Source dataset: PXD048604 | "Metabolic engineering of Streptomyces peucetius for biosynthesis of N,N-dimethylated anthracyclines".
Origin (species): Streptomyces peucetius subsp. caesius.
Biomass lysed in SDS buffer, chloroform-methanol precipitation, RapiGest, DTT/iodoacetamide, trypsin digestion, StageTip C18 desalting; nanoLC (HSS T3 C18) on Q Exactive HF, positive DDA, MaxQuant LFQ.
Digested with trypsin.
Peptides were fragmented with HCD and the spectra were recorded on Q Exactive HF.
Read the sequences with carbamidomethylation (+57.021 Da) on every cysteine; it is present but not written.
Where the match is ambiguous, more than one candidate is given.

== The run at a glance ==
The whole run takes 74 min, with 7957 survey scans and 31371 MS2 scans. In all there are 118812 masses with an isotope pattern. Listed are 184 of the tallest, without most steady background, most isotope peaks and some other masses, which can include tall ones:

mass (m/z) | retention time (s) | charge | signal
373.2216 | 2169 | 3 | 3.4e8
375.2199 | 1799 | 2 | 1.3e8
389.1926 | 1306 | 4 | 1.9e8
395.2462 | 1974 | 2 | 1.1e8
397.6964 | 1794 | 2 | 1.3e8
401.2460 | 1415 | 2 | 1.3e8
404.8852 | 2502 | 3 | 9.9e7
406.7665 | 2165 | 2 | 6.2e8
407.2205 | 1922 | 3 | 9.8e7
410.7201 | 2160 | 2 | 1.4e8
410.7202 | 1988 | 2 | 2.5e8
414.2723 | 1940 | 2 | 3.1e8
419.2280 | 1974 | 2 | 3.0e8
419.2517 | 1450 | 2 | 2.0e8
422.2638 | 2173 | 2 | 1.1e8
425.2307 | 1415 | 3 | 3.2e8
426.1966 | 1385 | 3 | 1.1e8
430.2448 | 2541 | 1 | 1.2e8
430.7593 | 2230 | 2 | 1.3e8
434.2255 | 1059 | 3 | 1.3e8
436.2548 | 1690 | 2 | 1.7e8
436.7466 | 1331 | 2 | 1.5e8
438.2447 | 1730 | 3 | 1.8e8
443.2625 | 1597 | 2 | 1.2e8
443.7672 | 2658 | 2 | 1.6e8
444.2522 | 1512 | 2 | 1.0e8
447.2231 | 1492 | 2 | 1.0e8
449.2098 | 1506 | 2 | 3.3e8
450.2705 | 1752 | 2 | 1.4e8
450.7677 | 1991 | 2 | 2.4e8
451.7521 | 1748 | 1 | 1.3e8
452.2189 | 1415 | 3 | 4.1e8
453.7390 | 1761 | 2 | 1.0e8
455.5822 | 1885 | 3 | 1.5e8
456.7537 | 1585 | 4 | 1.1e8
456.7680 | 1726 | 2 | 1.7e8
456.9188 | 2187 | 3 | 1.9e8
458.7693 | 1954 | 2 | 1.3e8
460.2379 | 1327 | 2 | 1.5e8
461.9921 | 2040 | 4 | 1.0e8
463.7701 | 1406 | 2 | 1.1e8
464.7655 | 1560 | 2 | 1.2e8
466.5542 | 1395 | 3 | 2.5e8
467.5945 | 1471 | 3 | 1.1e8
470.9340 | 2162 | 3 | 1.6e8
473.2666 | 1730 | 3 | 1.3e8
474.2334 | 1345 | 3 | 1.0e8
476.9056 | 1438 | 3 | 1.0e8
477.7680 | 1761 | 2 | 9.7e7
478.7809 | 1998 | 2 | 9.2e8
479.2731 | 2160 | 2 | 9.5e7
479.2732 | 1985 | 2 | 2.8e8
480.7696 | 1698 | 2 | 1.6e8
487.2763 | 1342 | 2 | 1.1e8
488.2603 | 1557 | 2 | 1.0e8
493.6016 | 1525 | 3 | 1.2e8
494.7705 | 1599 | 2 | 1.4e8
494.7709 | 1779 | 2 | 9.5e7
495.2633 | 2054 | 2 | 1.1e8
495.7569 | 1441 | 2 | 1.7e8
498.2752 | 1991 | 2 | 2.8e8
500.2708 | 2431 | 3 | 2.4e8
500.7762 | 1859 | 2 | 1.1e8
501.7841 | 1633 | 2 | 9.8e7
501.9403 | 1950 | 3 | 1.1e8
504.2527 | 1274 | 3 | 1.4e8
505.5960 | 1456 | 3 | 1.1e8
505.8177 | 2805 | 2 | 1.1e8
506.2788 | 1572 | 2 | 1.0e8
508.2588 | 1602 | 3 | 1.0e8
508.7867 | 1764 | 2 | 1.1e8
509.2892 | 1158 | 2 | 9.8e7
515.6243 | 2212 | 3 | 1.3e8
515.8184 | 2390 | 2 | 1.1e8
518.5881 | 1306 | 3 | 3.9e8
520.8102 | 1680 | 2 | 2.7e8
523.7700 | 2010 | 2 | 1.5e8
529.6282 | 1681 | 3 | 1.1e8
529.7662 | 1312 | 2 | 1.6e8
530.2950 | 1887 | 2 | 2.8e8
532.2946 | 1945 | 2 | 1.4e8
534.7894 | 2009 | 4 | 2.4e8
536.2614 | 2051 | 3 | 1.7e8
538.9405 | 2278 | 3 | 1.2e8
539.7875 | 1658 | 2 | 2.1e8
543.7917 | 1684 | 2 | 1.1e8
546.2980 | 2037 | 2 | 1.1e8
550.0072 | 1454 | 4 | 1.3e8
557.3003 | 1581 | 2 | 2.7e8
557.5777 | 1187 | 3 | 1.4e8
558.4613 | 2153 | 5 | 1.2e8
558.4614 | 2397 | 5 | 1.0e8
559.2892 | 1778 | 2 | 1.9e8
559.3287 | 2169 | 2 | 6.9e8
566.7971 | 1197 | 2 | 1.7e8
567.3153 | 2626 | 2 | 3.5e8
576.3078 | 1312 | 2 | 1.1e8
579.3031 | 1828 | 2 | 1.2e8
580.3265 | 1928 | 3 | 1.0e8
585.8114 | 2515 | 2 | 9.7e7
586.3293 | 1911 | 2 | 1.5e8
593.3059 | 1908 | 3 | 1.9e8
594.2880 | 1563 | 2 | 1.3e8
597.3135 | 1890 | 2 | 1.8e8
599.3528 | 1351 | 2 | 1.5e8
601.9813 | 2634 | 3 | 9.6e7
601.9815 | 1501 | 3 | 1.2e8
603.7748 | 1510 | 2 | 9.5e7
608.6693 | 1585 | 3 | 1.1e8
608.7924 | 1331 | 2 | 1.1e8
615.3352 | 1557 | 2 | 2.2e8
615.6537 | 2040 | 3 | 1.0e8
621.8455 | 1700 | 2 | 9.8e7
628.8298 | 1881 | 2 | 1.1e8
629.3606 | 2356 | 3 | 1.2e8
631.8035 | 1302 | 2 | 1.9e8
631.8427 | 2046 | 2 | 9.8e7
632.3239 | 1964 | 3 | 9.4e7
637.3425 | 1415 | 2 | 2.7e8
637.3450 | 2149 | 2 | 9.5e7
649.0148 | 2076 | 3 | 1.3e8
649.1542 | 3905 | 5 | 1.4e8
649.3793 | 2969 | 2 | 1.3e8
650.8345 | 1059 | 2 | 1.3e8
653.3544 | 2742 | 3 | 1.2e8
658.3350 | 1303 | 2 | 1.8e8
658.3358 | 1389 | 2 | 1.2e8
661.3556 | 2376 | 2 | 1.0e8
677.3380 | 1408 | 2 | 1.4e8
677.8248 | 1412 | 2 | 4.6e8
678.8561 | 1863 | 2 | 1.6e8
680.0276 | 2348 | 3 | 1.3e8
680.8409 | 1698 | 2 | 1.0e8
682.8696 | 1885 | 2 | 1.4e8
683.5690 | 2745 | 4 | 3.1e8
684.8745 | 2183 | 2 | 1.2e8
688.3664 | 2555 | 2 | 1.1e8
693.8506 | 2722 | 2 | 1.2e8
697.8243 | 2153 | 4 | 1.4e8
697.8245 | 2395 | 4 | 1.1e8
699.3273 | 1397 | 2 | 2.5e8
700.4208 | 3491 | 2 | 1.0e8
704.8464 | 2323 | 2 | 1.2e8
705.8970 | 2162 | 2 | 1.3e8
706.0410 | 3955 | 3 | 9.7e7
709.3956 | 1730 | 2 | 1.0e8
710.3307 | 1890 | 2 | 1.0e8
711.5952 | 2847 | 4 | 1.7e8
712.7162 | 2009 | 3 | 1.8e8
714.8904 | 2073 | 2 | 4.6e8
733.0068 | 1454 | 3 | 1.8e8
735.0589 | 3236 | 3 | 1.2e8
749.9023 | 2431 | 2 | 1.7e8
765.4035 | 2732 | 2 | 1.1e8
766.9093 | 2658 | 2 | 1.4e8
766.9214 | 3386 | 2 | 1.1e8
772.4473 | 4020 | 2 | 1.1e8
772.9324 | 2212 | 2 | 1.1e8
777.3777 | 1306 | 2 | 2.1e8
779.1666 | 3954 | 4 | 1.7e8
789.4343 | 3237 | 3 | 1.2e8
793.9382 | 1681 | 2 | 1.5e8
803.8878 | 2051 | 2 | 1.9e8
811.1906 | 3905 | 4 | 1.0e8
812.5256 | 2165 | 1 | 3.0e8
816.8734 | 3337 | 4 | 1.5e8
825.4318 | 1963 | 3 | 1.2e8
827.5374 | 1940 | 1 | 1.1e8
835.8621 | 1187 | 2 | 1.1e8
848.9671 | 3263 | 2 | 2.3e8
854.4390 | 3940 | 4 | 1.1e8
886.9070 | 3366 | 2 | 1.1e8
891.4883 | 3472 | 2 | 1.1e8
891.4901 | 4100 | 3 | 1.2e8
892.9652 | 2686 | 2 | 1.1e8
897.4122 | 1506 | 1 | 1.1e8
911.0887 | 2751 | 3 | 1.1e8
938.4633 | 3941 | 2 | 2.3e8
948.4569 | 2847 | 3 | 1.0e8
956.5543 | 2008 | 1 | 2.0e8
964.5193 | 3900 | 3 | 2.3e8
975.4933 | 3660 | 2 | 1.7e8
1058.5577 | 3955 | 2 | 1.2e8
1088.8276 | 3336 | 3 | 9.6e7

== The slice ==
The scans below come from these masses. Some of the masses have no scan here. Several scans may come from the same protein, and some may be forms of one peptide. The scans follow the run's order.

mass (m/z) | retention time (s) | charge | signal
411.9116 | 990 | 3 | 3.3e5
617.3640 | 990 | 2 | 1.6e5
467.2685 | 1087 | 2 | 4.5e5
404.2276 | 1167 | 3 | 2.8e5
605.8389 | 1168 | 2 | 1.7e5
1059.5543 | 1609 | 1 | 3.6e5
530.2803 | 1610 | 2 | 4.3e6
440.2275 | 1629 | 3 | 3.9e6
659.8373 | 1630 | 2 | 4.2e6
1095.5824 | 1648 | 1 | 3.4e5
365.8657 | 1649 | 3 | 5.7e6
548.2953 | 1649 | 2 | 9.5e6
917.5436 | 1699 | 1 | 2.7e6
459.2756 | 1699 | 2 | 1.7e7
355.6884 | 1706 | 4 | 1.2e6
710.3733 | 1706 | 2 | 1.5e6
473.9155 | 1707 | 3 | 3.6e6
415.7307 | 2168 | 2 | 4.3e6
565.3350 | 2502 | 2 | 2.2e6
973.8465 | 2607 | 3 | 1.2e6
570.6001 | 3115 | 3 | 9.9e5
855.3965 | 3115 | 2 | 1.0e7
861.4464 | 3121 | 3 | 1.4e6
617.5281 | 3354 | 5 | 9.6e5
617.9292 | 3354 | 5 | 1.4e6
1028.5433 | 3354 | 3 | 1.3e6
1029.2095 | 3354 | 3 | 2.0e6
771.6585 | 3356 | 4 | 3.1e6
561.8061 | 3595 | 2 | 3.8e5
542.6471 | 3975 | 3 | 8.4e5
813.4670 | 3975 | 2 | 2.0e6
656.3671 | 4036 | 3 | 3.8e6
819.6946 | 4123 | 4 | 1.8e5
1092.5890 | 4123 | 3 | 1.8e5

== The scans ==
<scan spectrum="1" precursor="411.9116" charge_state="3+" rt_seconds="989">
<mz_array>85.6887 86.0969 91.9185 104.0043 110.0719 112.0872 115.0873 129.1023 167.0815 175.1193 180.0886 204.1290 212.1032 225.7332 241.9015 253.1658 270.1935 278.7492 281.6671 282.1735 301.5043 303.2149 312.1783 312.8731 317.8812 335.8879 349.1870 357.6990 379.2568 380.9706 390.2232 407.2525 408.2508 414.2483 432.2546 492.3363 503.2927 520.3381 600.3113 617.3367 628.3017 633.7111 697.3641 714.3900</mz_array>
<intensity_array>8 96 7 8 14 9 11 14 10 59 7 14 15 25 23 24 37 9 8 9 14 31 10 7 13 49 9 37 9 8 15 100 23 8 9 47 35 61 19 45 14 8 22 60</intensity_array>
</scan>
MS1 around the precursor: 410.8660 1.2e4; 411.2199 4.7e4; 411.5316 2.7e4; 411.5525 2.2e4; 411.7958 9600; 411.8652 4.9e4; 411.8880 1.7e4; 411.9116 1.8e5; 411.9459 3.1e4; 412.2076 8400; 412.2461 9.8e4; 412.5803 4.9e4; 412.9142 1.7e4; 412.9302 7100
Suggested sequence: LRHIPNAEKR
Assignment confidence: 99%
Other candidates: none
Peaks accounted for: y1 at 175.1193 | y2 at 303.2149 | y3 at 432.2546 | y4 at 503.2927 | y5 at 617.3367 | y6 at 714.3900 | y6++ at 357.6990 | b2 at 270.1935 | b3 at 407.2525 | b3++ at 204.1290 | b4 at 520.3381 | y3-H2O at 414.2483 | y5-NH3 at 600.3113 | y6-NH3 at 697.3641 | y6-NH3++ at 349.1870 | b2-NH3 at 253.1658 | b3-NH3 at 390.2232 | a3 at 379.2568 | PN internal at 212.1032 | imm. L/I at 86.0969 | imm. H at 110.0719 | imm. R-NH3 at 112.0872

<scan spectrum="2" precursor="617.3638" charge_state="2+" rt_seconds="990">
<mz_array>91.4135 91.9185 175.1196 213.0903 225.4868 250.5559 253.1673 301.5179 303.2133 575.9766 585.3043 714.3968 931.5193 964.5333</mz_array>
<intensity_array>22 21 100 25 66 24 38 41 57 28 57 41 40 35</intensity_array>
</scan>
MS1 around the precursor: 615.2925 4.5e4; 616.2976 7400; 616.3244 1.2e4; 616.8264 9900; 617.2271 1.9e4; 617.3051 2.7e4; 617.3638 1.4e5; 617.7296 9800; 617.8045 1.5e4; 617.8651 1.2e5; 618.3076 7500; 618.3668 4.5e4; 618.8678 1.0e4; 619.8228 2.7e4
Same neutral mass as scan 1, at another charge and at about the same time. Recurring here: that scan's y1, y2 and y6.
Suggested sequence: LRHIPNAEKR
Assignment confidence: 90%
Other candidates: none
Peaks accounted for: y1 at 175.1196 | y2 at 303.2133 | y6 at 714.3968 | y8 at 964.5333 | b8 at 931.5193 | b2-NH3 at 253.1673

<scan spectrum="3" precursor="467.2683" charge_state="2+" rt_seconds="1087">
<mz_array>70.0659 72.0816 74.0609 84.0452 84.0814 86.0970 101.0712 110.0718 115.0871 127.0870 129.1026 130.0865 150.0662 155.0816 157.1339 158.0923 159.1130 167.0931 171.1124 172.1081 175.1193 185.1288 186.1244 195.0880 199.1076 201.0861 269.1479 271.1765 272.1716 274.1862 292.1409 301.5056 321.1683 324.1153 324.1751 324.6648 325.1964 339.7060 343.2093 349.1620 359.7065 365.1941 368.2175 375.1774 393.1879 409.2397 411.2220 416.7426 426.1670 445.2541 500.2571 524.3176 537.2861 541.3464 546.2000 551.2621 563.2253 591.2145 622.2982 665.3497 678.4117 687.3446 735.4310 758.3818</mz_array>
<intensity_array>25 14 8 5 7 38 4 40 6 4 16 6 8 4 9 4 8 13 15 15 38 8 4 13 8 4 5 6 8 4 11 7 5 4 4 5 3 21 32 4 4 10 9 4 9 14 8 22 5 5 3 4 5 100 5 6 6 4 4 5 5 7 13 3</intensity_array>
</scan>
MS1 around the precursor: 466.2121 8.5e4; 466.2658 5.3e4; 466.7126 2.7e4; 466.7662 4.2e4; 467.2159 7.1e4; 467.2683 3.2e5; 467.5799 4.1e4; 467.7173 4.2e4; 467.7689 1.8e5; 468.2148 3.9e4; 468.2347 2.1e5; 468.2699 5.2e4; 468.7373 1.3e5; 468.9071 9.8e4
Suggested sequence: TPGHPVAVR
Assignment confidence: 99%
Other candidates: none
Peaks accounted for: y1 at 175.1193 | y2 at 274.1862 | y5 at 541.3464 | y5++ at 271.1765 | y6 at 678.4117 | y6++ at 339.7060 | y7 at 735.4310 | y7++ at 368.2175 | y8++ at 416.7426 | b2 at 199.1076 | b4 at 393.1879 | y1-NH3 at 158.0923 | y5-NH3 at 524.3176 | y7-NH3++ at 359.7065 | b4-H2O at 375.1774 | a1 at 74.0609 | a2 at 171.1124 | a4 at 365.1941 | PG-CO internal at 127.0870 | PG internal at 155.0816 | GH-CO internal at 167.0931 | GH internal at 195.0880 | PGH internal at 292.1409 | imm. P at 70.0659 | imm. V at 72.0816 | imm. H at 110.0718

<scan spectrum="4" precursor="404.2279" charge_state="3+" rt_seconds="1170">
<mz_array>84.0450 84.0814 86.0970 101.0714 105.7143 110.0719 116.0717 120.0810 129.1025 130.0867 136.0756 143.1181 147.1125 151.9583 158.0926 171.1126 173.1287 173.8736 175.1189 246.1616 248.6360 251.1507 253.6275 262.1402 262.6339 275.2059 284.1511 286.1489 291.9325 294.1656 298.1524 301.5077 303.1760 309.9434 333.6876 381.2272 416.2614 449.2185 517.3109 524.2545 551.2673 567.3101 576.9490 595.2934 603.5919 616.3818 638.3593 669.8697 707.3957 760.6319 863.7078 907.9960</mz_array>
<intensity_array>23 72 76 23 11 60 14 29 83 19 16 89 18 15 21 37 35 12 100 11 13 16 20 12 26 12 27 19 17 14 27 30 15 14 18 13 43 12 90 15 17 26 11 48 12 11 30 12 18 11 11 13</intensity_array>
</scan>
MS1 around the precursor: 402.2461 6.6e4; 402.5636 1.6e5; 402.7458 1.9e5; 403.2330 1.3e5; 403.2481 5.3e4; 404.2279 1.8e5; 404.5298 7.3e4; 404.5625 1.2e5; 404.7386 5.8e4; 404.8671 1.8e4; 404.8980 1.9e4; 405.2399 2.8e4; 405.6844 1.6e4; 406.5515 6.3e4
Suggested sequence: HRETAVTLQR
Assignment confidence: 99%
Other candidates: none
Peaks accounted for: y1 at 175.1189 | y2 at 303.1760 | y3 at 416.2614 | y4 at 517.3109 | y5 at 616.3818 | b2 at 294.1656 | b4 at 524.2545 | b4++ at 262.6339 | b5 at 595.2934 | b5++ at 298.1524 | y1-NH3 at 158.0926 | y2-NH3 at 286.1489 | b4-H2O++ at 253.6275 | AV-CO internal at 143.1181 | AV internal at 171.1126 | imm. E-H2O at 84.0450 | imm. L/I at 86.0970 | imm. Q at 101.0714 | imm. H at 110.0719

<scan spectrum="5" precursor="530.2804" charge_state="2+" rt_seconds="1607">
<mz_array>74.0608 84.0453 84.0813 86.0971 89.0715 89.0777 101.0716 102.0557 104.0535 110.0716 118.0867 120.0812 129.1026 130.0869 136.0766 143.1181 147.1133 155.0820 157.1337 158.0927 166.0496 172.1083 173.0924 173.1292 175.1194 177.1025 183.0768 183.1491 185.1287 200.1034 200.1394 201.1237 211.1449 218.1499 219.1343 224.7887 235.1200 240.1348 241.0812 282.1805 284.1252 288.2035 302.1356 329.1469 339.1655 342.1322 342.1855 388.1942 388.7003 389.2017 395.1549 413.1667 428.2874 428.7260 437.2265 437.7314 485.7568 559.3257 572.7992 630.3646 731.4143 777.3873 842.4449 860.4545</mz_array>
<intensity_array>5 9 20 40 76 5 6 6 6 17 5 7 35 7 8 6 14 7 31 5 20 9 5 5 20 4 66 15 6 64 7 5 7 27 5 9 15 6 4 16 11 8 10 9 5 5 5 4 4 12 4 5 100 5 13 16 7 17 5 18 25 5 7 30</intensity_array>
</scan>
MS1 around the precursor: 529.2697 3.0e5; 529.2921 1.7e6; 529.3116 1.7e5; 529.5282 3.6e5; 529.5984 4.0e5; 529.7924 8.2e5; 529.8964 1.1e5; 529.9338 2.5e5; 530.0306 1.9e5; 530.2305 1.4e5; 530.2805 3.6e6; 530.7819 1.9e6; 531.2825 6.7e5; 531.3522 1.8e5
Suggested sequence: AQETAMPIAK
Assignment confidence: 99%
Other candidates: none
Peaks accounted for: y1 at 147.1133 | y2 at 218.1499 | y4 at 428.2874 | y5 at 559.3257 | y6 at 630.3646 | y7 at 731.4143 | y8 at 860.4545 | b2 at 200.1034 | b3 at 329.1469 | y1-H2O at 129.1026 | y1-NH3 at 130.0869 | y2-H2O at 200.1394 | y2-NH3 at 201.1237 | y8-H2O at 842.4449 | y9-H2O++ at 485.7568 | b2-NH3 at 183.0768 | b4-NH3 at 413.1667 | a2 at 172.1083 | TA-H2O internal at 155.0820 | IA-CO internal at 157.1337 | TA internal at 173.0924 | PI-CO internal at 183.1491 | IA internal at 185.1287 | PI internal at 211.1449 | PIA internal at 282.1805 | ETA-H2O internal at 284.1252 | ETA internal at 302.1356 | MPI internal at 342.1855 | imm. T at 74.0608 | imm. E-H2O at 84.0453 | imm. K-NH3 at 84.0813 | imm. L/I at 86.0971 | imm. Q at 101.0716 | imm. E at 102.0557 | imm. M at 104.0535

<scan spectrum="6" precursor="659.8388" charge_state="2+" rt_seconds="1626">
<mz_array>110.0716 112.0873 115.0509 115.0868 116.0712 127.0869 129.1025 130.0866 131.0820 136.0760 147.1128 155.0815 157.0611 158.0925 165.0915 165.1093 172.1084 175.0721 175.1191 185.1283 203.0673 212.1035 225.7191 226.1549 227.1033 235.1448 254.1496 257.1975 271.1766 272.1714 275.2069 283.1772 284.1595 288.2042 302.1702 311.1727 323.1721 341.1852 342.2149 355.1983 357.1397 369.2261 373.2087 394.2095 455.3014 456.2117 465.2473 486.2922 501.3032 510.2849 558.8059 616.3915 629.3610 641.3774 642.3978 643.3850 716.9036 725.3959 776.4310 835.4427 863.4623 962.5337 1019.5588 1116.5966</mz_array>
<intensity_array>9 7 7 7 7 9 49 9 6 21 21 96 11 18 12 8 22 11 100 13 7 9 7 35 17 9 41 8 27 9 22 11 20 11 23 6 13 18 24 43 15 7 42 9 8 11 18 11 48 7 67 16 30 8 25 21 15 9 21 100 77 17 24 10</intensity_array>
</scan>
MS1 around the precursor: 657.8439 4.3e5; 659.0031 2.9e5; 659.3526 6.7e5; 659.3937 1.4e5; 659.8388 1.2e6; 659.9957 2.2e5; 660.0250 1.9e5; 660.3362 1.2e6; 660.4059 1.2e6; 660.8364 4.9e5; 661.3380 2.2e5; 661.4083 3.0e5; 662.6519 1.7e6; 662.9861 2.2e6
Suggested sequence: SDPGVSFGAPEKK
Assignment confidence: 99%
Other candidates: none
Peaks accounted for: y1 at 147.1128 | y2 at 275.2069 | y4 at 501.3032 | y6 at 629.3610 | y7 at 776.4310 | y8 at 863.4623 | y9 at 962.5337 | y10 at 1019.5588 | y10++ at 510.2849 | y11 at 1116.5966 | y11++ at 558.8059 | b2 at 203.0673 | b4 at 357.1397 | b5 at 456.2117 | y1-H2O at 129.1025 | y1-NH3 at 130.0866 | y2-H2O at 257.1975 | a2 at 175.0721 | PGV internal at 254.1496 | PEK internal at 355.1983

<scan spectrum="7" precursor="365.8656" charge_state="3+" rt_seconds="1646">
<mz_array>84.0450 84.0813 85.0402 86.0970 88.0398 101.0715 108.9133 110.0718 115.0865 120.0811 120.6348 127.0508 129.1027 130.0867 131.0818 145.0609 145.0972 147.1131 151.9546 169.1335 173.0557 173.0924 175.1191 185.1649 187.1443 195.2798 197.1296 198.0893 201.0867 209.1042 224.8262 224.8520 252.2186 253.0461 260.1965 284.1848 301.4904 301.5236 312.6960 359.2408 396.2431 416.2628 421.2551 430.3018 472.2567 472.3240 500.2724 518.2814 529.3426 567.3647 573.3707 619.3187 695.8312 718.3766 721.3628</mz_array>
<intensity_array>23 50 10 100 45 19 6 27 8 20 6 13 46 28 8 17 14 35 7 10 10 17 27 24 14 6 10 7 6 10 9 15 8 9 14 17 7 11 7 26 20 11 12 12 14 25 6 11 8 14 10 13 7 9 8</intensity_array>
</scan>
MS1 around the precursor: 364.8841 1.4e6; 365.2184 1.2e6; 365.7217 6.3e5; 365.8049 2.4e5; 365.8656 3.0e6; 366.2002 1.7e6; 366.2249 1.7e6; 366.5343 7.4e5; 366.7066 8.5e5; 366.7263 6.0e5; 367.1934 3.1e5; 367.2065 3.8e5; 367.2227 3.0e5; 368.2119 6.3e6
Suggested sequence: DGDQIHAVIK
Assignment confidence: 99%
Other candidates: none
Peaks accounted for: y1 at 147.1131 | y2 at 260.1965 | y4 at 430.3018 | y5 at 567.3647 | y5++ at 284.1848 | b2 at 173.0557 | y1-H2O at 129.1027 | y1-NH3 at 130.0867 | y7-NH3++ at 396.2431 | a1 at 88.0398 | a2 at 145.0609 | IHAV internal at 421.2551 | imm. Q-NH3 at 84.0450 | imm. K-NH3 at 84.0813 | imm. L/I at 86.0970 | imm. Q at 101.0715 | imm. H at 110.0718

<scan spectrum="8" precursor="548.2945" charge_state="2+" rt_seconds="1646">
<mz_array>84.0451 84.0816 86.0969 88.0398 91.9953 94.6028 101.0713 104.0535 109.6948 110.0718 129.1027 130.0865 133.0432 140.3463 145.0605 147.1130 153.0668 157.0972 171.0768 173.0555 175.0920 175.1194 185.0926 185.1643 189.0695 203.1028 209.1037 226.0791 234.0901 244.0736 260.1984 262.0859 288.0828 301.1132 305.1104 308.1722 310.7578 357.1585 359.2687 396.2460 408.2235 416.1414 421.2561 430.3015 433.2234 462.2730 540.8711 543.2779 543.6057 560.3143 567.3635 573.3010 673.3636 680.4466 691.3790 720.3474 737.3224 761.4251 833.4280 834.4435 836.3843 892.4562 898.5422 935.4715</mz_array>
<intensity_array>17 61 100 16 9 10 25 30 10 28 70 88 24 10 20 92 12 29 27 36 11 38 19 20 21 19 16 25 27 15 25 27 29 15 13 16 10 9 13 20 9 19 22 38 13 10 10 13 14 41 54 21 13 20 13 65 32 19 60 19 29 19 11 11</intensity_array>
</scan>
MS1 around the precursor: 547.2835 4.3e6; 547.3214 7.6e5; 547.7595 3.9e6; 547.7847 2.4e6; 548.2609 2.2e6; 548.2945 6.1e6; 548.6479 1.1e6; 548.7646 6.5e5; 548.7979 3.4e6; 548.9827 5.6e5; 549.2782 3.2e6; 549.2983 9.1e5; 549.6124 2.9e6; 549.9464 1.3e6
Same neutral mass as scan 7, at another charge and at about the same time. The peaks in common include that scan's b2, y1, y2, y4 and y5.
Suggested sequence: DGDQIHAVIK
Assignment confidence: 99%
Other candidates: none
Peaks accounted for: y1 at 147.1130 | y2 at 260.1984 | y3 at 359.2687 | y4 at 430.3015 | y5 at 567.3635 | y6 at 680.4466 | y8++ at 462.2730 | b2 at 173.0555 | b3 at 288.0828 | b4 at 416.1414 | b7 at 737.3224 | b8 at 836.3843 | y1-H2O at 129.1027 | y1-NH3 at 130.0865 | y7-NH3++ at 396.2460 | a1 at 88.0398 | a2 at 145.0605 | GDQ internal at 301.1132 | HAV internal at 308.1722 | IHAV internal at 421.2561 | imm. Q-NH3 at 84.0451 | imm. K-NH3 at 84.0816 | imm. L/I at 86.0969 | imm. Q at 101.0713 | imm. H at 110.0718

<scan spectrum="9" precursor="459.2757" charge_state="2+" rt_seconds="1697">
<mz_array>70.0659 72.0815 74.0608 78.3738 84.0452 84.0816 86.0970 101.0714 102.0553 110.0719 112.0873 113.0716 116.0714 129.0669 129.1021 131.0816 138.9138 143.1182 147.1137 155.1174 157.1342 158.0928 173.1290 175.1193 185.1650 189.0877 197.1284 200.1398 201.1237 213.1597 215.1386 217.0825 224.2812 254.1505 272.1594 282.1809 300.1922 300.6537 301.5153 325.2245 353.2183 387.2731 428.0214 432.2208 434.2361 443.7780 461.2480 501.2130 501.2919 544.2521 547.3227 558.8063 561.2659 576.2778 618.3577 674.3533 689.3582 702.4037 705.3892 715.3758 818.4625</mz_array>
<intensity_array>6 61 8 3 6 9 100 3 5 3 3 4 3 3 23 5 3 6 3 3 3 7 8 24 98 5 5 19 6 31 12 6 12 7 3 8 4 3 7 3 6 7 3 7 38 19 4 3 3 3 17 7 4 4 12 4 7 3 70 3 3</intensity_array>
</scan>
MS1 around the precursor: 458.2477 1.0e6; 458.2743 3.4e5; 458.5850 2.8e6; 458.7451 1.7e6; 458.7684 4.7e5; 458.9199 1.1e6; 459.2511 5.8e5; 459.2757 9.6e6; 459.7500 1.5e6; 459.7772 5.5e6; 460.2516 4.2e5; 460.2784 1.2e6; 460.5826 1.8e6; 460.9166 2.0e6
Suggested sequence: VLSAIGTTR
Assignment confidence: 99%
Other candidates: none
Peaks accounted for: y1 at 175.1193 | y4 at 434.2361 | y5 at 547.3227 | y6 at 618.3577 | y7 at 705.3892 | b2 at 213.1597 | b3 at 300.1922 | y1-NH3 at 158.0928 | b3-H2O at 282.1809 | b4-H2O at 353.2183 | a2 at 185.1650 | LS-CO internal at 173.1290 | LS internal at 201.1237 | LSA-H2O internal at 254.1505 | LSA internal at 272.1594 | imm. V at 72.0815 | imm. T at 74.0608 | imm. L/I at 86.0970 | imm. R-NH3 at 112.0873

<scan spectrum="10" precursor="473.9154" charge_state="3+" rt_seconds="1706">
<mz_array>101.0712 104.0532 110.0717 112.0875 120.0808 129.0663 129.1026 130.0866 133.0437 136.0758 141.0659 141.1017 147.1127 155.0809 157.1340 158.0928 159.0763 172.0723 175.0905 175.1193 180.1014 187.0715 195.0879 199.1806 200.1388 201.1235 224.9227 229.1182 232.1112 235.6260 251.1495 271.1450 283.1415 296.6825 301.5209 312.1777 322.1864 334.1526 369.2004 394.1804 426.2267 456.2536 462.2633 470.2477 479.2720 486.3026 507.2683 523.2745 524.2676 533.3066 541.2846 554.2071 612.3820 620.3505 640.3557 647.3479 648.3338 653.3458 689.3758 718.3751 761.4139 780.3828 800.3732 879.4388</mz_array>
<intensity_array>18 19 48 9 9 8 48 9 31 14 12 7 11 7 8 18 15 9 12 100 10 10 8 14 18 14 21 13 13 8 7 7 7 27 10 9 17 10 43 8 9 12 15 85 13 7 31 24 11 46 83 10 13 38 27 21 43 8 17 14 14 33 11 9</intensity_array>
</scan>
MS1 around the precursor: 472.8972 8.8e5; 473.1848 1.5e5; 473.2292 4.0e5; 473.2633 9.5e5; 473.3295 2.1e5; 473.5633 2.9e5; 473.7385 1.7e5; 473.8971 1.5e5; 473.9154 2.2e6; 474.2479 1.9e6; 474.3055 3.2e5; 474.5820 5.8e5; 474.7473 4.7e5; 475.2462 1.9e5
Suggested sequence: GAQHLLCVATGHR
Assignment confidence: 99%
Other candidates: none
Peaks accounted for: y1 at 175.1193 | y2 at 312.1777 | y3 at 369.2004 | y4 at 470.2477 | y4++ at 235.6260 | y5 at 541.2846 | y5++ at 271.1450 | y6 at 640.3557 | y7 at 800.3732 | b2 at 129.0663 | b4 at 394.1804 | b5 at 507.2683 | b6 at 620.3505 | b7 at 780.3828 | b8 at 879.4388 | y1-NH3 at 158.0928 | y5-H2O at 523.2745 | a2 at 101.0712 | a5 at 479.2720 | TG-H2O internal at 141.0659 | TG internal at 159.0763 | GH internal at 195.0879 | HL internal at 251.1495 | HLLC internal at 524.2676 | imm. H at 110.0717 | imm. R-NH3 at 112.0875 | imm. C(cam) at 133.0437

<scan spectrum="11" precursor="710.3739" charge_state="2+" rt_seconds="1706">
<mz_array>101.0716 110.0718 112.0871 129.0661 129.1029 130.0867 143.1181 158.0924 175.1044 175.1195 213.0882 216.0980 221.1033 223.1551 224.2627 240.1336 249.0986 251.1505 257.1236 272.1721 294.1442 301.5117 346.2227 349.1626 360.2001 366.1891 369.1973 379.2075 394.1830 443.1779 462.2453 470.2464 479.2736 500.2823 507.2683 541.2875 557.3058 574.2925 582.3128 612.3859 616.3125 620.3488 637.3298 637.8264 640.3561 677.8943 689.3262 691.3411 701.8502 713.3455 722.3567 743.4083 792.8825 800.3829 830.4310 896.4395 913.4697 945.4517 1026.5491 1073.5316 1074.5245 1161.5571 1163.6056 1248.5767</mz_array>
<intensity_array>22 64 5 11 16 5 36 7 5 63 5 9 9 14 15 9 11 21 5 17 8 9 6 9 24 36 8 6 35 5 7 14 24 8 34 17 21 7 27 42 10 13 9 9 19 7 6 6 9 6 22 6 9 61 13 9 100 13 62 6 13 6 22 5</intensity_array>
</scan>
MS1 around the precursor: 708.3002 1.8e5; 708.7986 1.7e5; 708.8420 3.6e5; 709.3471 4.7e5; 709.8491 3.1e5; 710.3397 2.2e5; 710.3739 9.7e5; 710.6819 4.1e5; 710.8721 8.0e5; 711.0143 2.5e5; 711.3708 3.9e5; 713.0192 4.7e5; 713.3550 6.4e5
The same neutral mass as scan 10, at another charge and at about the same time. The peaks in common include that scan's b5, b6, y1, y3, y4, y5, y6 and y7.
Suggested sequence: GAQHLLCVATGHR
Assignment confidence: 90%
Other candidates: none
Peaks accounted for: y1 at 175.1195 | y3 at 369.1973 | y4 at 470.2464 | y5 at 541.2875 | y6 at 640.3561 | y7 at 800.3829 | y8 at 913.4697 | y9 at 1026.5491 | y10 at 1163.6056 | y10++ at 582.3128 | b2 at 129.0661 | b3 at 257.1236 | b4 at 394.1830 | b5 at 507.2683 | b6 at 620.3488 | y1-NH3 at 158.0924 | y8-NH3 at 896.4395 | y11-H2O++ at 637.3298 | y11-NH3++ at 637.8264 | a2 at 101.0716 | a4 at 366.1891 | a5 at 479.2736 | precursor-NH3++ at 701.8502 | HL-CO internal at 223.1551 | HL internal at 251.1505 | QHL internal at 379.2075 | imm. H at 110.0718 | imm. R-NH3 at 112.0871

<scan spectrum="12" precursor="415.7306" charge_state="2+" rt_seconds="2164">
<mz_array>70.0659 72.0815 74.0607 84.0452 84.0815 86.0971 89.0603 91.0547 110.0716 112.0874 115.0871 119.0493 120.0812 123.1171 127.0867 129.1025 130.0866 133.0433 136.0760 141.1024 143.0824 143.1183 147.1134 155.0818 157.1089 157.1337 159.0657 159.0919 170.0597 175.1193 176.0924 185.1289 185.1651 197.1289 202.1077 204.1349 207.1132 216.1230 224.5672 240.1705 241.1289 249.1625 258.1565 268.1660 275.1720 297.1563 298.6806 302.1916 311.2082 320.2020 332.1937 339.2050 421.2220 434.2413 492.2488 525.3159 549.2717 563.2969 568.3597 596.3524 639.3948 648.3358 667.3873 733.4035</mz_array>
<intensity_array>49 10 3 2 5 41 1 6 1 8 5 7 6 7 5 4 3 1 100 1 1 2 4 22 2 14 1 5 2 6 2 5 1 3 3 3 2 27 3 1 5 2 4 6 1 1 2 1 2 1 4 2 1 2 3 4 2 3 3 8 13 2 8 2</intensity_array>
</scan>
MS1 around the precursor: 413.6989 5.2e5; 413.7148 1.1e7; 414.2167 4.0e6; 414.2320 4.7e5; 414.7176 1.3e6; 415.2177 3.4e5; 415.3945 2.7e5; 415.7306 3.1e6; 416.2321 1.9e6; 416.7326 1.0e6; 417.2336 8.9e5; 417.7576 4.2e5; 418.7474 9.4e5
Suggested sequence: unknown

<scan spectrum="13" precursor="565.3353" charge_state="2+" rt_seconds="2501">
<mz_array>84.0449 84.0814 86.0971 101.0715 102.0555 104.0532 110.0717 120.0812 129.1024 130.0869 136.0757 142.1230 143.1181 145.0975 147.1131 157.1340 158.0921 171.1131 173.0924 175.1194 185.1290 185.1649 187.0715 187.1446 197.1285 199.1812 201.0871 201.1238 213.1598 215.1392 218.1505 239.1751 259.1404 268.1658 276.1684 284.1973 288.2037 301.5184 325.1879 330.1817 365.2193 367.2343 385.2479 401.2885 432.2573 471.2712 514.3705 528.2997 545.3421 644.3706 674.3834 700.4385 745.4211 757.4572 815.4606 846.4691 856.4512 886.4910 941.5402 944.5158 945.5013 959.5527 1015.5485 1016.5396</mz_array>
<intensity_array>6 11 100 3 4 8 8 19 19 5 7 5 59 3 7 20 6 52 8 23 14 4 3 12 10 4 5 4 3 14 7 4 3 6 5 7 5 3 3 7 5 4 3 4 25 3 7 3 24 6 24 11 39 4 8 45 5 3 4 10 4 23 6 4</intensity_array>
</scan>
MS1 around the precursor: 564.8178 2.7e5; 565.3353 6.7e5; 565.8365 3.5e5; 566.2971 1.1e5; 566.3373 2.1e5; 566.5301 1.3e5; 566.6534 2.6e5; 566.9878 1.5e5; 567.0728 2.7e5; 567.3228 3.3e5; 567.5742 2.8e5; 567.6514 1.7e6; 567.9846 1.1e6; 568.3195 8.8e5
Suggested sequence: AVLTAELGVTR
Assignment confidence: 99%
Other candidates: none
Peaks accounted for: y1 at 175.1194 | y2 at 276.1684 | y4 at 432.2573 | y5 at 545.3421 | y6 at 674.3834 | y7 at 745.4211 | y8 at 846.4691 | y9 at 959.5527 | b2 at 171.1131 | b3 at 284.1973 | b4 at 385.2479 | y1-NH3 at 158.0921 | y2-NH3 at 259.1404 | y9-H2O at 941.5402 | y9-H2O++ at 471.2712 | b4-H2O at 367.2343 | a2 at 143.1181 | TA-CO internal at 145.0975 | TA internal at 173.0924 | VL-CO internal at 185.1649 | LT-CO internal at 187.1446 | LT-H2O internal at 197.1285 | AE internal at 201.0871 | VT internal at 201.1238 | VL internal at 213.1598 | LT internal at 215.1392 | imm. E-H2O at 84.0449 | imm. L/I at 86.0971 | imm. E at 102.0555

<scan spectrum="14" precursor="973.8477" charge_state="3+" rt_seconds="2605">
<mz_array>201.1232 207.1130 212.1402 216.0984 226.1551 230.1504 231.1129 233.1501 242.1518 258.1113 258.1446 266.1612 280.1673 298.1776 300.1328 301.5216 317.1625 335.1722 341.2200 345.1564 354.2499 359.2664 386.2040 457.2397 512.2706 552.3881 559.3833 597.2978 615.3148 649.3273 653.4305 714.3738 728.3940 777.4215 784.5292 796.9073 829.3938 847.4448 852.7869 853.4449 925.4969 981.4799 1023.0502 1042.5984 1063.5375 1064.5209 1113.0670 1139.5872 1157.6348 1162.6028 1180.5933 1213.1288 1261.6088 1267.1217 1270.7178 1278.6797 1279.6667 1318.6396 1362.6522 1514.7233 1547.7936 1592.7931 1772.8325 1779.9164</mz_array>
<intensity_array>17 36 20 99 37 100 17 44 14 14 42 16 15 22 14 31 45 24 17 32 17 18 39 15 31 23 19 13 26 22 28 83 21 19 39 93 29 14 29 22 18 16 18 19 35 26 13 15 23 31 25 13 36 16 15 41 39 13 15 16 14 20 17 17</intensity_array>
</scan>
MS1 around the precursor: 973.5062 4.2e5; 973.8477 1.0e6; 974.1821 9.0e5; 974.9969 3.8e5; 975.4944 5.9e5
Suggested sequence: no peptide assigned

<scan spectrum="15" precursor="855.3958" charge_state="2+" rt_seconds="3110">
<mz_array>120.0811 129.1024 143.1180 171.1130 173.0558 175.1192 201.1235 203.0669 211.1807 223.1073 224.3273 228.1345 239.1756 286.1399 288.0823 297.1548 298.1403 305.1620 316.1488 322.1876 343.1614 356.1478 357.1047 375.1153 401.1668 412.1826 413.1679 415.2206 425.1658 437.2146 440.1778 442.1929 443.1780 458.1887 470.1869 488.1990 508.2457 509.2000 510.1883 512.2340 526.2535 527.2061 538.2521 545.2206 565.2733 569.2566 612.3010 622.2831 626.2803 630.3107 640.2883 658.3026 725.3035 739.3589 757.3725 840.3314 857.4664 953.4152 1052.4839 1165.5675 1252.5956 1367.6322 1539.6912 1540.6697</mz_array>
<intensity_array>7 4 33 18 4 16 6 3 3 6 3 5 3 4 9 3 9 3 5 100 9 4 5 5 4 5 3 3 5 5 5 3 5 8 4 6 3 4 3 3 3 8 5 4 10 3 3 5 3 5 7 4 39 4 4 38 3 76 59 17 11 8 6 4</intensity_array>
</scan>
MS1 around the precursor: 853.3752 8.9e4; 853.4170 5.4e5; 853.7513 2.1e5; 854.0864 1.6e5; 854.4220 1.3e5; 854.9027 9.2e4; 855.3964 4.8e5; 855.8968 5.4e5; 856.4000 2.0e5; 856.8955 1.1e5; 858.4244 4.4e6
Suggested sequence: GLGDDSLVLDCGADFR
Assignment confidence: 99%
Other candidates: none
Peaks accounted for: y1 at 175.1192 | y2 at 322.1876 | y3 at 437.2146 | y5 at 565.2733 | y6 at 725.3035 | y7 at 840.3314 | y8 at 953.4152 | y9 at 1052.4839 | y10 at 1165.5675 | y11 at 1252.5956 | y12 at 1367.6322 | b2 at 171.1130 | b3 at 228.1345 | b4 at 343.1614 | b5 at 458.1887 | b6 at 545.2206 | b7 at 658.3026 | b8 at 757.3725 | y2-NH3 at 305.1620 | b5-H2O at 440.1778 | b6-H2O at 527.2061 | b7-H2O at 640.2883 | b8-H2O at 739.3589 | a2 at 143.1180 | a7 at 630.3107 | GD internal at 173.0558 | SL internal at 201.1235 | DS internal at 203.0669 | LGD internal at 286.1399 | GDD internal at 288.0823 | DSL-H2O internal at 298.1403 | DSL internal at 316.1488 | GDDS internal at 375.1153 | LGDD internal at 401.1668 | DSLV internal at 415.2206 | imm. F at 120.0811

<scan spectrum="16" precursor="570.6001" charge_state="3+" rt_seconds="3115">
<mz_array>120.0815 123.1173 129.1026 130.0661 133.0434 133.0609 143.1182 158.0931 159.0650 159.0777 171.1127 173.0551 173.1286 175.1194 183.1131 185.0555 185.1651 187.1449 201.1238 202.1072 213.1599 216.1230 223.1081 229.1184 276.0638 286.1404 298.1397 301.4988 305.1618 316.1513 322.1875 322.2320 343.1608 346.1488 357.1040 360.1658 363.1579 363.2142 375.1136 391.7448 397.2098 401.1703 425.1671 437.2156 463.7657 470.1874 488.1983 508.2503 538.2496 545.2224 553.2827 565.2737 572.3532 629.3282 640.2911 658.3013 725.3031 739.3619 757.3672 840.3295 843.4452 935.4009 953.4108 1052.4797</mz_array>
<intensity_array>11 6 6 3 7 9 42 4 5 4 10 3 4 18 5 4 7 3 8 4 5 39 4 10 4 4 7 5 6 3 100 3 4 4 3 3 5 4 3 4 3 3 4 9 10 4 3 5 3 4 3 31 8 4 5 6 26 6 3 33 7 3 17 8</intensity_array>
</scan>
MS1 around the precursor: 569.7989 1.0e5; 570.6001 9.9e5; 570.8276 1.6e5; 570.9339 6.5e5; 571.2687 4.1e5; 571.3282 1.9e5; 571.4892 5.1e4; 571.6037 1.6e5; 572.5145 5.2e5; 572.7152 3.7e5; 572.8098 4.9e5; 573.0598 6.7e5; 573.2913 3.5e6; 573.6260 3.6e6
The same neutral mass as scan 15, in a different charge state and at about the same time. The peaks in common include that scan's y1, y2, y3, y5, y6, y7, y8 and y9.
Suggested sequence: GLGDDSLVLDCGADFR
Assignment confidence: 99%
Other candidates: none
Peaks accounted for: y1 at 175.1194 | y2 at 322.1875 | y3 at 437.2156 | y4 at 508.2503 | y5 at 565.2737 | y6 at 725.3031 | y6++ at 363.1579 | y7 at 840.3295 | y8 at 953.4108 | y9 at 1052.4797 | b2 at 171.1127 | b4 at 343.1608 | b6 at 545.2224 | b7 at 658.3013 | b8 at 757.3672 | y1-NH3 at 158.0931 | y2-NH3 at 305.1618 | y8-H2O at 935.4009 | b7-H2O at 640.2911 | b8-H2O at 739.3619 | a2 at 143.1182 | GD internal at 173.0551 | SL-CO internal at 173.1286 | SL-H2O internal at 183.1131 | LV-CO internal at 185.1651 | SL internal at 201.1238 | LV internal at 213.1599 | LD internal at 229.1184 | DC internal at 276.0638 | LGD internal at 286.1404 | DSL-H2O internal at 298.1397 | DSL internal at 316.1513 | GDDS internal at 375.1136 | imm. F at 120.0815 | imm. C(cam) at 133.0434

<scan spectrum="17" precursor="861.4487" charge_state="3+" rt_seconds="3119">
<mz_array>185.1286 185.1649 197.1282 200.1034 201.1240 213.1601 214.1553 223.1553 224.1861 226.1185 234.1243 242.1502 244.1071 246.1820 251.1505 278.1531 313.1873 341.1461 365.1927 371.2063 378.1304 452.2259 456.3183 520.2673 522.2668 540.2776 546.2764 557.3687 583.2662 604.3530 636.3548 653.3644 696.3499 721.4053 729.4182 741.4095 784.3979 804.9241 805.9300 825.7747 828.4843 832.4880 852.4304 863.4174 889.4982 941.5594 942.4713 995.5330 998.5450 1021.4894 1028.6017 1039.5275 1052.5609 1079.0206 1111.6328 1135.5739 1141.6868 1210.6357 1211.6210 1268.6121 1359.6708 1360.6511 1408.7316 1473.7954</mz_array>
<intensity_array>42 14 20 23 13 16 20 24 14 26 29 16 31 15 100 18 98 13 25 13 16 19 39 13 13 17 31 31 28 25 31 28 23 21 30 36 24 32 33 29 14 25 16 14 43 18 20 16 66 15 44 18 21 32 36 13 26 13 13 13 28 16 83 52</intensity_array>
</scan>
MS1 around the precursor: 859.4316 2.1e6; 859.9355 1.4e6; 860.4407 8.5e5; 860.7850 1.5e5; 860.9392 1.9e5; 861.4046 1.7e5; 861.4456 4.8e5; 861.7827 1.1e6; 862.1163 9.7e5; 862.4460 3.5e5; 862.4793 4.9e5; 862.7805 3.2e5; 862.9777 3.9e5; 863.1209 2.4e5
Suggested sequence: LAQIGWFDDKPTGTYGPVTTTSVK
Assignment confidence: 90%
Other candidates: none
Peaks accounted for: y2 at 246.1820 | y6 at 636.3548 | y8 at 832.4880 | y9 at 889.4982 | y10 at 1052.5609 | y12 at 1210.6357 | y14 at 1408.7316 | y20++ at 1079.0206 | y21++ at 1135.5739 | b2 at 185.1286 | b3 at 313.1873 | y14-NH3++ at 696.3499 | FDD internal at 378.1304

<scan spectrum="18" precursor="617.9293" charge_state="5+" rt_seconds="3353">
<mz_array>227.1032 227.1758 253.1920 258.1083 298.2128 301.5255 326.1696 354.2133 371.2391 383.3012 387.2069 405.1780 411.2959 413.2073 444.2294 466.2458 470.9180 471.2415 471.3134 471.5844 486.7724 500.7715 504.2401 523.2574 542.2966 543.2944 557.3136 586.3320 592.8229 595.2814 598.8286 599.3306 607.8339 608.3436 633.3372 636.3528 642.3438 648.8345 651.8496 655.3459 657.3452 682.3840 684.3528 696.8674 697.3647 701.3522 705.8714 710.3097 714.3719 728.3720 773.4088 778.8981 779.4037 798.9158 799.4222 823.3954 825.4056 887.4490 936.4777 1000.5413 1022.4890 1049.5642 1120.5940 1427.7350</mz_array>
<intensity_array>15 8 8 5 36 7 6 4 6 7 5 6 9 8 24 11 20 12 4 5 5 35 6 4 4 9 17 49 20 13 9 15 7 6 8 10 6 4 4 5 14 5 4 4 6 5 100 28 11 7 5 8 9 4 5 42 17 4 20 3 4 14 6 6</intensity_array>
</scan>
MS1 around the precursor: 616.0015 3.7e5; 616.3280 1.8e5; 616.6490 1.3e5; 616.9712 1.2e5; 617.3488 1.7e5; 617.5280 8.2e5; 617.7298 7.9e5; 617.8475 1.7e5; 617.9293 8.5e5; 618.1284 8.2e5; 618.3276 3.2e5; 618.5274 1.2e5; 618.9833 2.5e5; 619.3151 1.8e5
Suggested sequence: HAGGTVIHNLITSWSVPEVVREN[Deamidated]GGTPVR as its M+2 isotope
Assignment confidence: 90%
Other candidates: none
Peaks accounted for: y3 at 371.2391 | y6 at 586.3320 | y7 at 701.3522 | y10++ at 543.2944 | y11++ at 592.8229 | y12++ at 657.3452 | y13++ at 705.8714 | y13+++ at 470.9180 | y15++ at 798.9158 | b6 at 523.2574 | b7 at 636.3528 | b8 at 773.4088 | b8++ at 387.2069 | b9 at 887.4490 | b9++ at 444.2294 | b10 at 1000.5413 | b10++ at 500.7715 | b11++ at 557.3136 | b12++ at 607.8339 | b20++ at 1049.5642 | y3-NH3 at 354.2133 | y12-NH3++ at 648.8345 | y13-H2O++ at 696.8674 | y13-NH3++ at 697.3647 | b12-H2O++ at 598.8286 | b12-NH3++ at 599.3306 | b13-H2O++ at 642.3438 | b15-H2O++ at 778.8981 | b15-NH3++ at 779.4037 | PE internal at 227.1032 | LI internal at 227.1758 | VPE internal at 326.1696 | SVPE internal at 413.2073 | y15++ M+1 at 799.4222

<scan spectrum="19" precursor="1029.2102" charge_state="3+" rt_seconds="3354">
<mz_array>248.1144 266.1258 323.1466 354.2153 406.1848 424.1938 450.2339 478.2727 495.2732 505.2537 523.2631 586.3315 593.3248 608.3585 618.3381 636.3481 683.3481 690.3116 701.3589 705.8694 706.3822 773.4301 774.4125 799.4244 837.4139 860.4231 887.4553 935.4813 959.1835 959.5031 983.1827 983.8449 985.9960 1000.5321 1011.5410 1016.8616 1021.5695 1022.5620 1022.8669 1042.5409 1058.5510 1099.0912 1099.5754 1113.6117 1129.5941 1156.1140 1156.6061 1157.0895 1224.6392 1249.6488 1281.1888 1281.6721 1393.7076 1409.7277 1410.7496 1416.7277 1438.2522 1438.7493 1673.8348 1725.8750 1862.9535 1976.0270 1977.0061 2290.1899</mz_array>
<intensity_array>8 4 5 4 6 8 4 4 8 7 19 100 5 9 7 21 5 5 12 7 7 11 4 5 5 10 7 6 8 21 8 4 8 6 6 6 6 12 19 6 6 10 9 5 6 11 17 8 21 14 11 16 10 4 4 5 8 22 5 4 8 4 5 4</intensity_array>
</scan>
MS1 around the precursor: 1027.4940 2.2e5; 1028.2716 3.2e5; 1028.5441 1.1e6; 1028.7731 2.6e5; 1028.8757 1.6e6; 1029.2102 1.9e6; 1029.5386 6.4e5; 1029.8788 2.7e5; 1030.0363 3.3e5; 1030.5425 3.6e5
Suggested sequence: HAGGTVIHNLITSWSVPEVVREN[Deamidated]GGTPVR as its M+2 isotope
Assignment confidence: 90%
Other candidates: none
Peaks accounted for: y6 at 586.3315 | y7 at 701.3589 | y13 at 1410.7496 | y13++ at 705.8694 | y17++ at 935.4813 | y18++ at 985.9960 | y19++ at 1042.5409 | y20++ at 1099.0912 | y21++ at 1156.1140 | y22++ at 1224.6392 | y23++ at 1281.1888 | y26++ at 1409.7277 | y27++ at 1438.2522 | b3 at 266.1258 | b4 at 323.1466 | b5 at 424.1938 | b6 at 523.2631 | b7 at 636.3481 | b9 at 887.4553 | b10 at 1000.5321 | b11 at 1113.6117 | b23++ at 1249.6488 | y3-NH3 at 354.2153 | y7-H2O at 683.3481 | y13-NH3 at 1393.7076 | b3-H2O at 248.1144 | b5-H2O at 406.1848 | b6-H2O at 505.2537 | b7-H2O at 618.3381 | precursor-NH3+++ at 1022.8669 | y21++ M+1 at 1156.6061 | y27++ M+1 at 1438.7493

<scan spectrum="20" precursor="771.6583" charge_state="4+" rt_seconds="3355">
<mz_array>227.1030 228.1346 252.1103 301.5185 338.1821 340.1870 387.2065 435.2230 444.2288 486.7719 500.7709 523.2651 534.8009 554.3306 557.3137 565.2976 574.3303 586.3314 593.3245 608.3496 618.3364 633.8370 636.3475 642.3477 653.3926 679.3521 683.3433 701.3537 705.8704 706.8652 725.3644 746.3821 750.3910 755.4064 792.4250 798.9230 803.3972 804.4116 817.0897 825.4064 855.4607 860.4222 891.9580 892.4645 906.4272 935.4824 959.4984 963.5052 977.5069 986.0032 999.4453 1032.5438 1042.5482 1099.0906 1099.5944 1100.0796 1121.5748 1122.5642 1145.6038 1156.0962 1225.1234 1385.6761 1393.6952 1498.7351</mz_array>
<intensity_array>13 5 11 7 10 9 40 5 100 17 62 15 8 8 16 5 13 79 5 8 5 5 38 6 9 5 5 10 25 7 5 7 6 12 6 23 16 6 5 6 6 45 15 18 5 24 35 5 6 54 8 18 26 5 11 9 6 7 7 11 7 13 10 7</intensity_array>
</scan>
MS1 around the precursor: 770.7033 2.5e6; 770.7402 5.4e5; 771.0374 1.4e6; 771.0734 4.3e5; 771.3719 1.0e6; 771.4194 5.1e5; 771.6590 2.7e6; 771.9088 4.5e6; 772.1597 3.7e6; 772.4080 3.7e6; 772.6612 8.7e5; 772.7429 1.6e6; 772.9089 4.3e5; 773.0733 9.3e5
Suggested sequence: HAGGTVIHNLITSWSVPEVVREN[Deamidated]GGTPVR
Assignment confidence: 90%
Other candidates: none
Peaks accounted for: y6 at 586.3314 | y7 at 701.3537 | y13++ at 705.8704 | y14++ at 755.4064 | y15++ at 798.9230 | y16++ at 891.9580 | y17++ at 935.4824 | y18++ at 986.0032 | y19++ at 1042.5482 | y20++ at 1099.0906 | y21++ at 1156.0962 | b6 at 523.2651 | b7 at 636.3475 | b8++ at 387.2065 | b9++ at 444.2288 | b10++ at 500.7709 | b11++ at 557.3137 | y4-NH3++ at 228.1346 | y7-H2O at 683.3433 | y13-NH3 at 1393.6952 | b7-H2O at 618.3364 | b9-H2O++ at 435.2230 | b13-H2O++ at 642.3477 | a7 at 608.3496 | PE internal at 227.1030 | HN internal at 252.1103 | y16++ M+1 at 892.4645 | y20++ M+1 at 1099.5944

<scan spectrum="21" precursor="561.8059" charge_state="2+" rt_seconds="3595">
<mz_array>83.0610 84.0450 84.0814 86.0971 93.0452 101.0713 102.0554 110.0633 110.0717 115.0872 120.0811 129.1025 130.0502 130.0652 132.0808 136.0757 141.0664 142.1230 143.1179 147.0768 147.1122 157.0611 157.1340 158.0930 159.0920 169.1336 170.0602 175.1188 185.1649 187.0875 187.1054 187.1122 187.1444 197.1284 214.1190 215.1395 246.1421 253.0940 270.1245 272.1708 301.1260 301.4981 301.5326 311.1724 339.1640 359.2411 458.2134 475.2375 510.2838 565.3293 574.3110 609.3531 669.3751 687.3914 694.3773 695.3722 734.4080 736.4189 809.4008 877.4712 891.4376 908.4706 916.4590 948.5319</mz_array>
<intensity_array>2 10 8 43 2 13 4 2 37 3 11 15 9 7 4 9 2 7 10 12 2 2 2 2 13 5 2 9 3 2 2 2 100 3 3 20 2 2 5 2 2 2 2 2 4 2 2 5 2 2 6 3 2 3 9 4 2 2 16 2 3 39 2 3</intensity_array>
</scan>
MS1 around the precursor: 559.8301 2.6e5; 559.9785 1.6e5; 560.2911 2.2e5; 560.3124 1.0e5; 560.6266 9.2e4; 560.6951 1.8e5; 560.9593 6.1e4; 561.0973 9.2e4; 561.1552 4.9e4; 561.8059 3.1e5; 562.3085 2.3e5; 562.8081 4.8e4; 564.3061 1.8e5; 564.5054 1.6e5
Suggested sequence: TLVREDHPR
Assignment confidence: 80%
Other candidates: another sequence or form (confidence 20%)
Peaks accounted for: y1 at 175.1188 | y2 at 272.1708 | y6 at 809.4008 | y7 at 908.4706 | b2 at 215.1395 | y1-NH3 at 158.0930 | y7-NH3 at 891.4376 | b2-H2O at 197.1284 | a2 at 187.1444 | DH internal at 253.0940 | imm. E-H2O at 84.0450 | imm. L/I at 86.0971 | imm. E at 102.0554 | imm. H at 110.0717

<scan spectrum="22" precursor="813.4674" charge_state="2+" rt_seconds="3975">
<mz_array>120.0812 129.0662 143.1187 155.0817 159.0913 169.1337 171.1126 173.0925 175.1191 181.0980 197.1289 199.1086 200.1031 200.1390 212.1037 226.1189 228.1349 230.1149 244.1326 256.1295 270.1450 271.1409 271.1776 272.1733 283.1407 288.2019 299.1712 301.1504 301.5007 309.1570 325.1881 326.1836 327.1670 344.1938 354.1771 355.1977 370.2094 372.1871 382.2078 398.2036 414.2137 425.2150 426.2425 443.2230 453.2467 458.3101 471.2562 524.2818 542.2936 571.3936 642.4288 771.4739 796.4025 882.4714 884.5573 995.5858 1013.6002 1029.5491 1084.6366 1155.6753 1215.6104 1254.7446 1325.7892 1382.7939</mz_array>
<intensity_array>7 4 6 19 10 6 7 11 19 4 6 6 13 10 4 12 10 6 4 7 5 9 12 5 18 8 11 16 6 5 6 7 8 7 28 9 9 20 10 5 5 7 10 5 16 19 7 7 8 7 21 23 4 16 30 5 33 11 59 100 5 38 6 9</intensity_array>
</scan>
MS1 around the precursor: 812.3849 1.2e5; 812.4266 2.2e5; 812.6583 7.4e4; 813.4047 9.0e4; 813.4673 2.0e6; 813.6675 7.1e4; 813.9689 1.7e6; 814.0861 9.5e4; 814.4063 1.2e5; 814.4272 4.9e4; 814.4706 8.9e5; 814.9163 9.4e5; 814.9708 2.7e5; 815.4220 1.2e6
Suggested sequence: ATAGAVAAELEALGLIR
Assignment confidence: 99%
Other candidates: none
Peaks accounted for: y1 at 175.1191 | y2 at 288.2019 | y4 at 458.3101 | y5 at 571.3936 | y6 at 642.4288 | y7 at 771.4739 | y8 at 884.5573 | y9 at 1013.6002 | y10 at 1084.6366 | y11 at 1155.6753 | y12 at 1254.7446 | y13 at 1325.7892 | y14 at 1382.7939 | b2 at 173.0925 | b3 at 244.1326 | b4 at 301.1504 | b5 at 372.1871 | b6 at 471.2562 | b7 at 542.2936 | y2-NH3 at 271.1776 | y9-H2O at 995.5858 | b2-H2O at 155.0817 | b3-H2O at 226.1189 | b4-H2O at 283.1407 | b5-H2O at 354.1771 | b6-H2O at 453.2467 | b7-H2O at 524.2818 | a5 at 344.1938 | AG internal at 129.0662 | AV-CO internal at 143.1187 | AV internal at 171.1126 | AGA internal at 200.1031 | TAG-H2O internal at 212.1037 | GAV internal at 228.1349 | TAG internal at 230.1149 | AGAV internal at 299.1712

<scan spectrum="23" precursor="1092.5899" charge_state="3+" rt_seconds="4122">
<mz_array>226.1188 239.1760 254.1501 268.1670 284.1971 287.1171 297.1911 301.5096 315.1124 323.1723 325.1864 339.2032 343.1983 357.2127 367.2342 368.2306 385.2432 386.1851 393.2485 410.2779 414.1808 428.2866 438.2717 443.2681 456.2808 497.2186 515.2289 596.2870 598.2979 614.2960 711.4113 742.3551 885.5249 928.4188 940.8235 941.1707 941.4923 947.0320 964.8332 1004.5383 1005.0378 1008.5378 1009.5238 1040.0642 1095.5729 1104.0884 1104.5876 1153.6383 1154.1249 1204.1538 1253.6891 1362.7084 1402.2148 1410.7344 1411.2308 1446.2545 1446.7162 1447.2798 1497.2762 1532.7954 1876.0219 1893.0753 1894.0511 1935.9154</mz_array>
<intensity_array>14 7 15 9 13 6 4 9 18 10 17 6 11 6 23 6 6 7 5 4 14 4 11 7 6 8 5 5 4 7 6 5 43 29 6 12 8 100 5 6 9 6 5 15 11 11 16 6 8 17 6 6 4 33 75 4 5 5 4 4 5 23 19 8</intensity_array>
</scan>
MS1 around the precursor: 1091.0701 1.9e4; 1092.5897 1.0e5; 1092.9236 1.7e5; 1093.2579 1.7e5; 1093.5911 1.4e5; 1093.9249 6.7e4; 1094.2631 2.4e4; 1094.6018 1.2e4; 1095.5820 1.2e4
Suggested sequence: IVATAPGCVTVQADPAQVLGEVVDAGAELLRR
Assignment confidence: 90%
Other candidates: none
Peaks accounted for: y8 at 885.5249 | y8++ at 443.2681 | y18 at 1893.0753 | y18++ at 947.0320 | y19++ at 1004.5383 | y20++ at 1040.0642 | y21++ at 1104.0884 | y22++ at 1153.6383 | y23++ at 1204.1538 | y24++ at 1253.6891 | y27++ at 1410.7344 | y28++ at 1446.2545 | b3 at 284.1971 | b4 at 385.2432 | b5 at 456.2808 | y18-NH3 at 1876.0219 | y21-NH3++ at 1095.5729 | y27-NH3++ at 1402.2148 | b4-H2O at 367.2342 | b5-H2O at 438.2717 | a5 at 428.2866 | APG internal at 226.1188 | PGC internal at 315.1124 | VATA internal at 343.1983 | PGCV internal at 414.1808 | PGCVT internal at 515.2289 | PGCVTV internal at 614.2960 | y19++ M+1 at 1005.0378 | y21++ M+1 at 1104.5876 | y27++ M+1 at 1411.2308

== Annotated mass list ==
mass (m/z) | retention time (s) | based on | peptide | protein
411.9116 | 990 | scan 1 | LRHIPNAEKR | -
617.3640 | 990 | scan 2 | LRHIPNAEKR | -
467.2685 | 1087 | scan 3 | TPGHPVAVR | -
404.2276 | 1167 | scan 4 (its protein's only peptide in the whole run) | HRETAVTLQR | SpoIIE family protein phosphatase (A0ABY6I7T9) (rests on one peptide)
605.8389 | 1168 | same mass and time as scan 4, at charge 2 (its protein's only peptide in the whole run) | HRETAVTLQR | SpoIIE family protein phosphatase (A0ABY6I7T9) (rests on one peptide)
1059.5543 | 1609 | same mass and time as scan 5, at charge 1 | AQETAMPIAK | -
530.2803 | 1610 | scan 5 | AQETAMPIAK | -
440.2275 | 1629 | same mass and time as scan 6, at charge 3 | SDPGVSFGAPEKK | -
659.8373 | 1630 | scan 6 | SDPGVSFGAPEKK | -
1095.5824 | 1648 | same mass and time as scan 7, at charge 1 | DGDQIHAVIK | -
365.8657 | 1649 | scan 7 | DGDQIHAVIK | -
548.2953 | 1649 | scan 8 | DGDQIHAVIK | -
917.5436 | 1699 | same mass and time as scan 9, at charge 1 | VLSAIGTTR | -
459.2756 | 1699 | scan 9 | VLSAIGTTR | -
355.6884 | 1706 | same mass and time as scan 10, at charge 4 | GAQHLLCVATGHR | ROK family protein (A0ABY6I177)
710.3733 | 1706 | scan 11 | GAQHLLCVATGHR | ROK family protein (A0ABY6I177)
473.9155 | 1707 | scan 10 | GAQHLLCVATGHR | ROK family protein (A0ABY6I177)
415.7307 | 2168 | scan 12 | no label | -
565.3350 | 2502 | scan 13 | AVLTAELGVTR | ROK family protein (A0ABY6I177)
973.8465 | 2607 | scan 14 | no label | -
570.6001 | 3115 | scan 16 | GLGDDSLVLDCGADFR | -
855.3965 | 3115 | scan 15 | GLGDDSLVLDCGADFR | -
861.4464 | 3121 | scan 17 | LAQIGWFDDKPTGTYGPVTTTSVK | -
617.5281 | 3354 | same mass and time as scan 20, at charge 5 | HAGGTVIHNLITSWSVPEVVREN[Deamidated]GGTPVR | -
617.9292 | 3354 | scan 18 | HAGGTVIHNLITSWSVPEVVREN[Deamidated]GGTPVR as its M+2 isotope | -
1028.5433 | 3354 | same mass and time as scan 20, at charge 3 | HAGGTVIHNLITSWSVPEVVREN[Deamidated]GGTPVR | -
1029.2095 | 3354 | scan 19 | HAGGTVIHNLITSWSVPEVVREN[Deamidated]GGTPVR as its M+2 isotope | -
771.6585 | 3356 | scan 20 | HAGGTVIHNLITSWSVPEVVREN[Deamidated]GGTPVR | -
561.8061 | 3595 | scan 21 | TLVREDHPR (uncertain) | -
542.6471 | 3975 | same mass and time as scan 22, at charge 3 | ATAGAVAAELEALGLIR | ROK family protein (A0ABY6I177)
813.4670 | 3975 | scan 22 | ATAGAVAAELEALGLIR | ROK family protein (A0ABY6I177)
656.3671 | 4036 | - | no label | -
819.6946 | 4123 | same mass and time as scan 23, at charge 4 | IVATAPGCVTVQADPAQVLGEVVDAGAELLRR | ROK family protein (A0ABY6I177)
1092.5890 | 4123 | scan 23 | IVATAPGCVTVQADPAQVLGEVVDAGAELLRR | ROK family protein (A0ABY6I177)

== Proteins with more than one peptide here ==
- Scans 10, 11, 13, 22 and 23: 4 peptides of ROK family protein (OGH68_04140, A0ABY6I177). These scans cover residues 35-62, 111-142 and 217-229 of its 404 residues.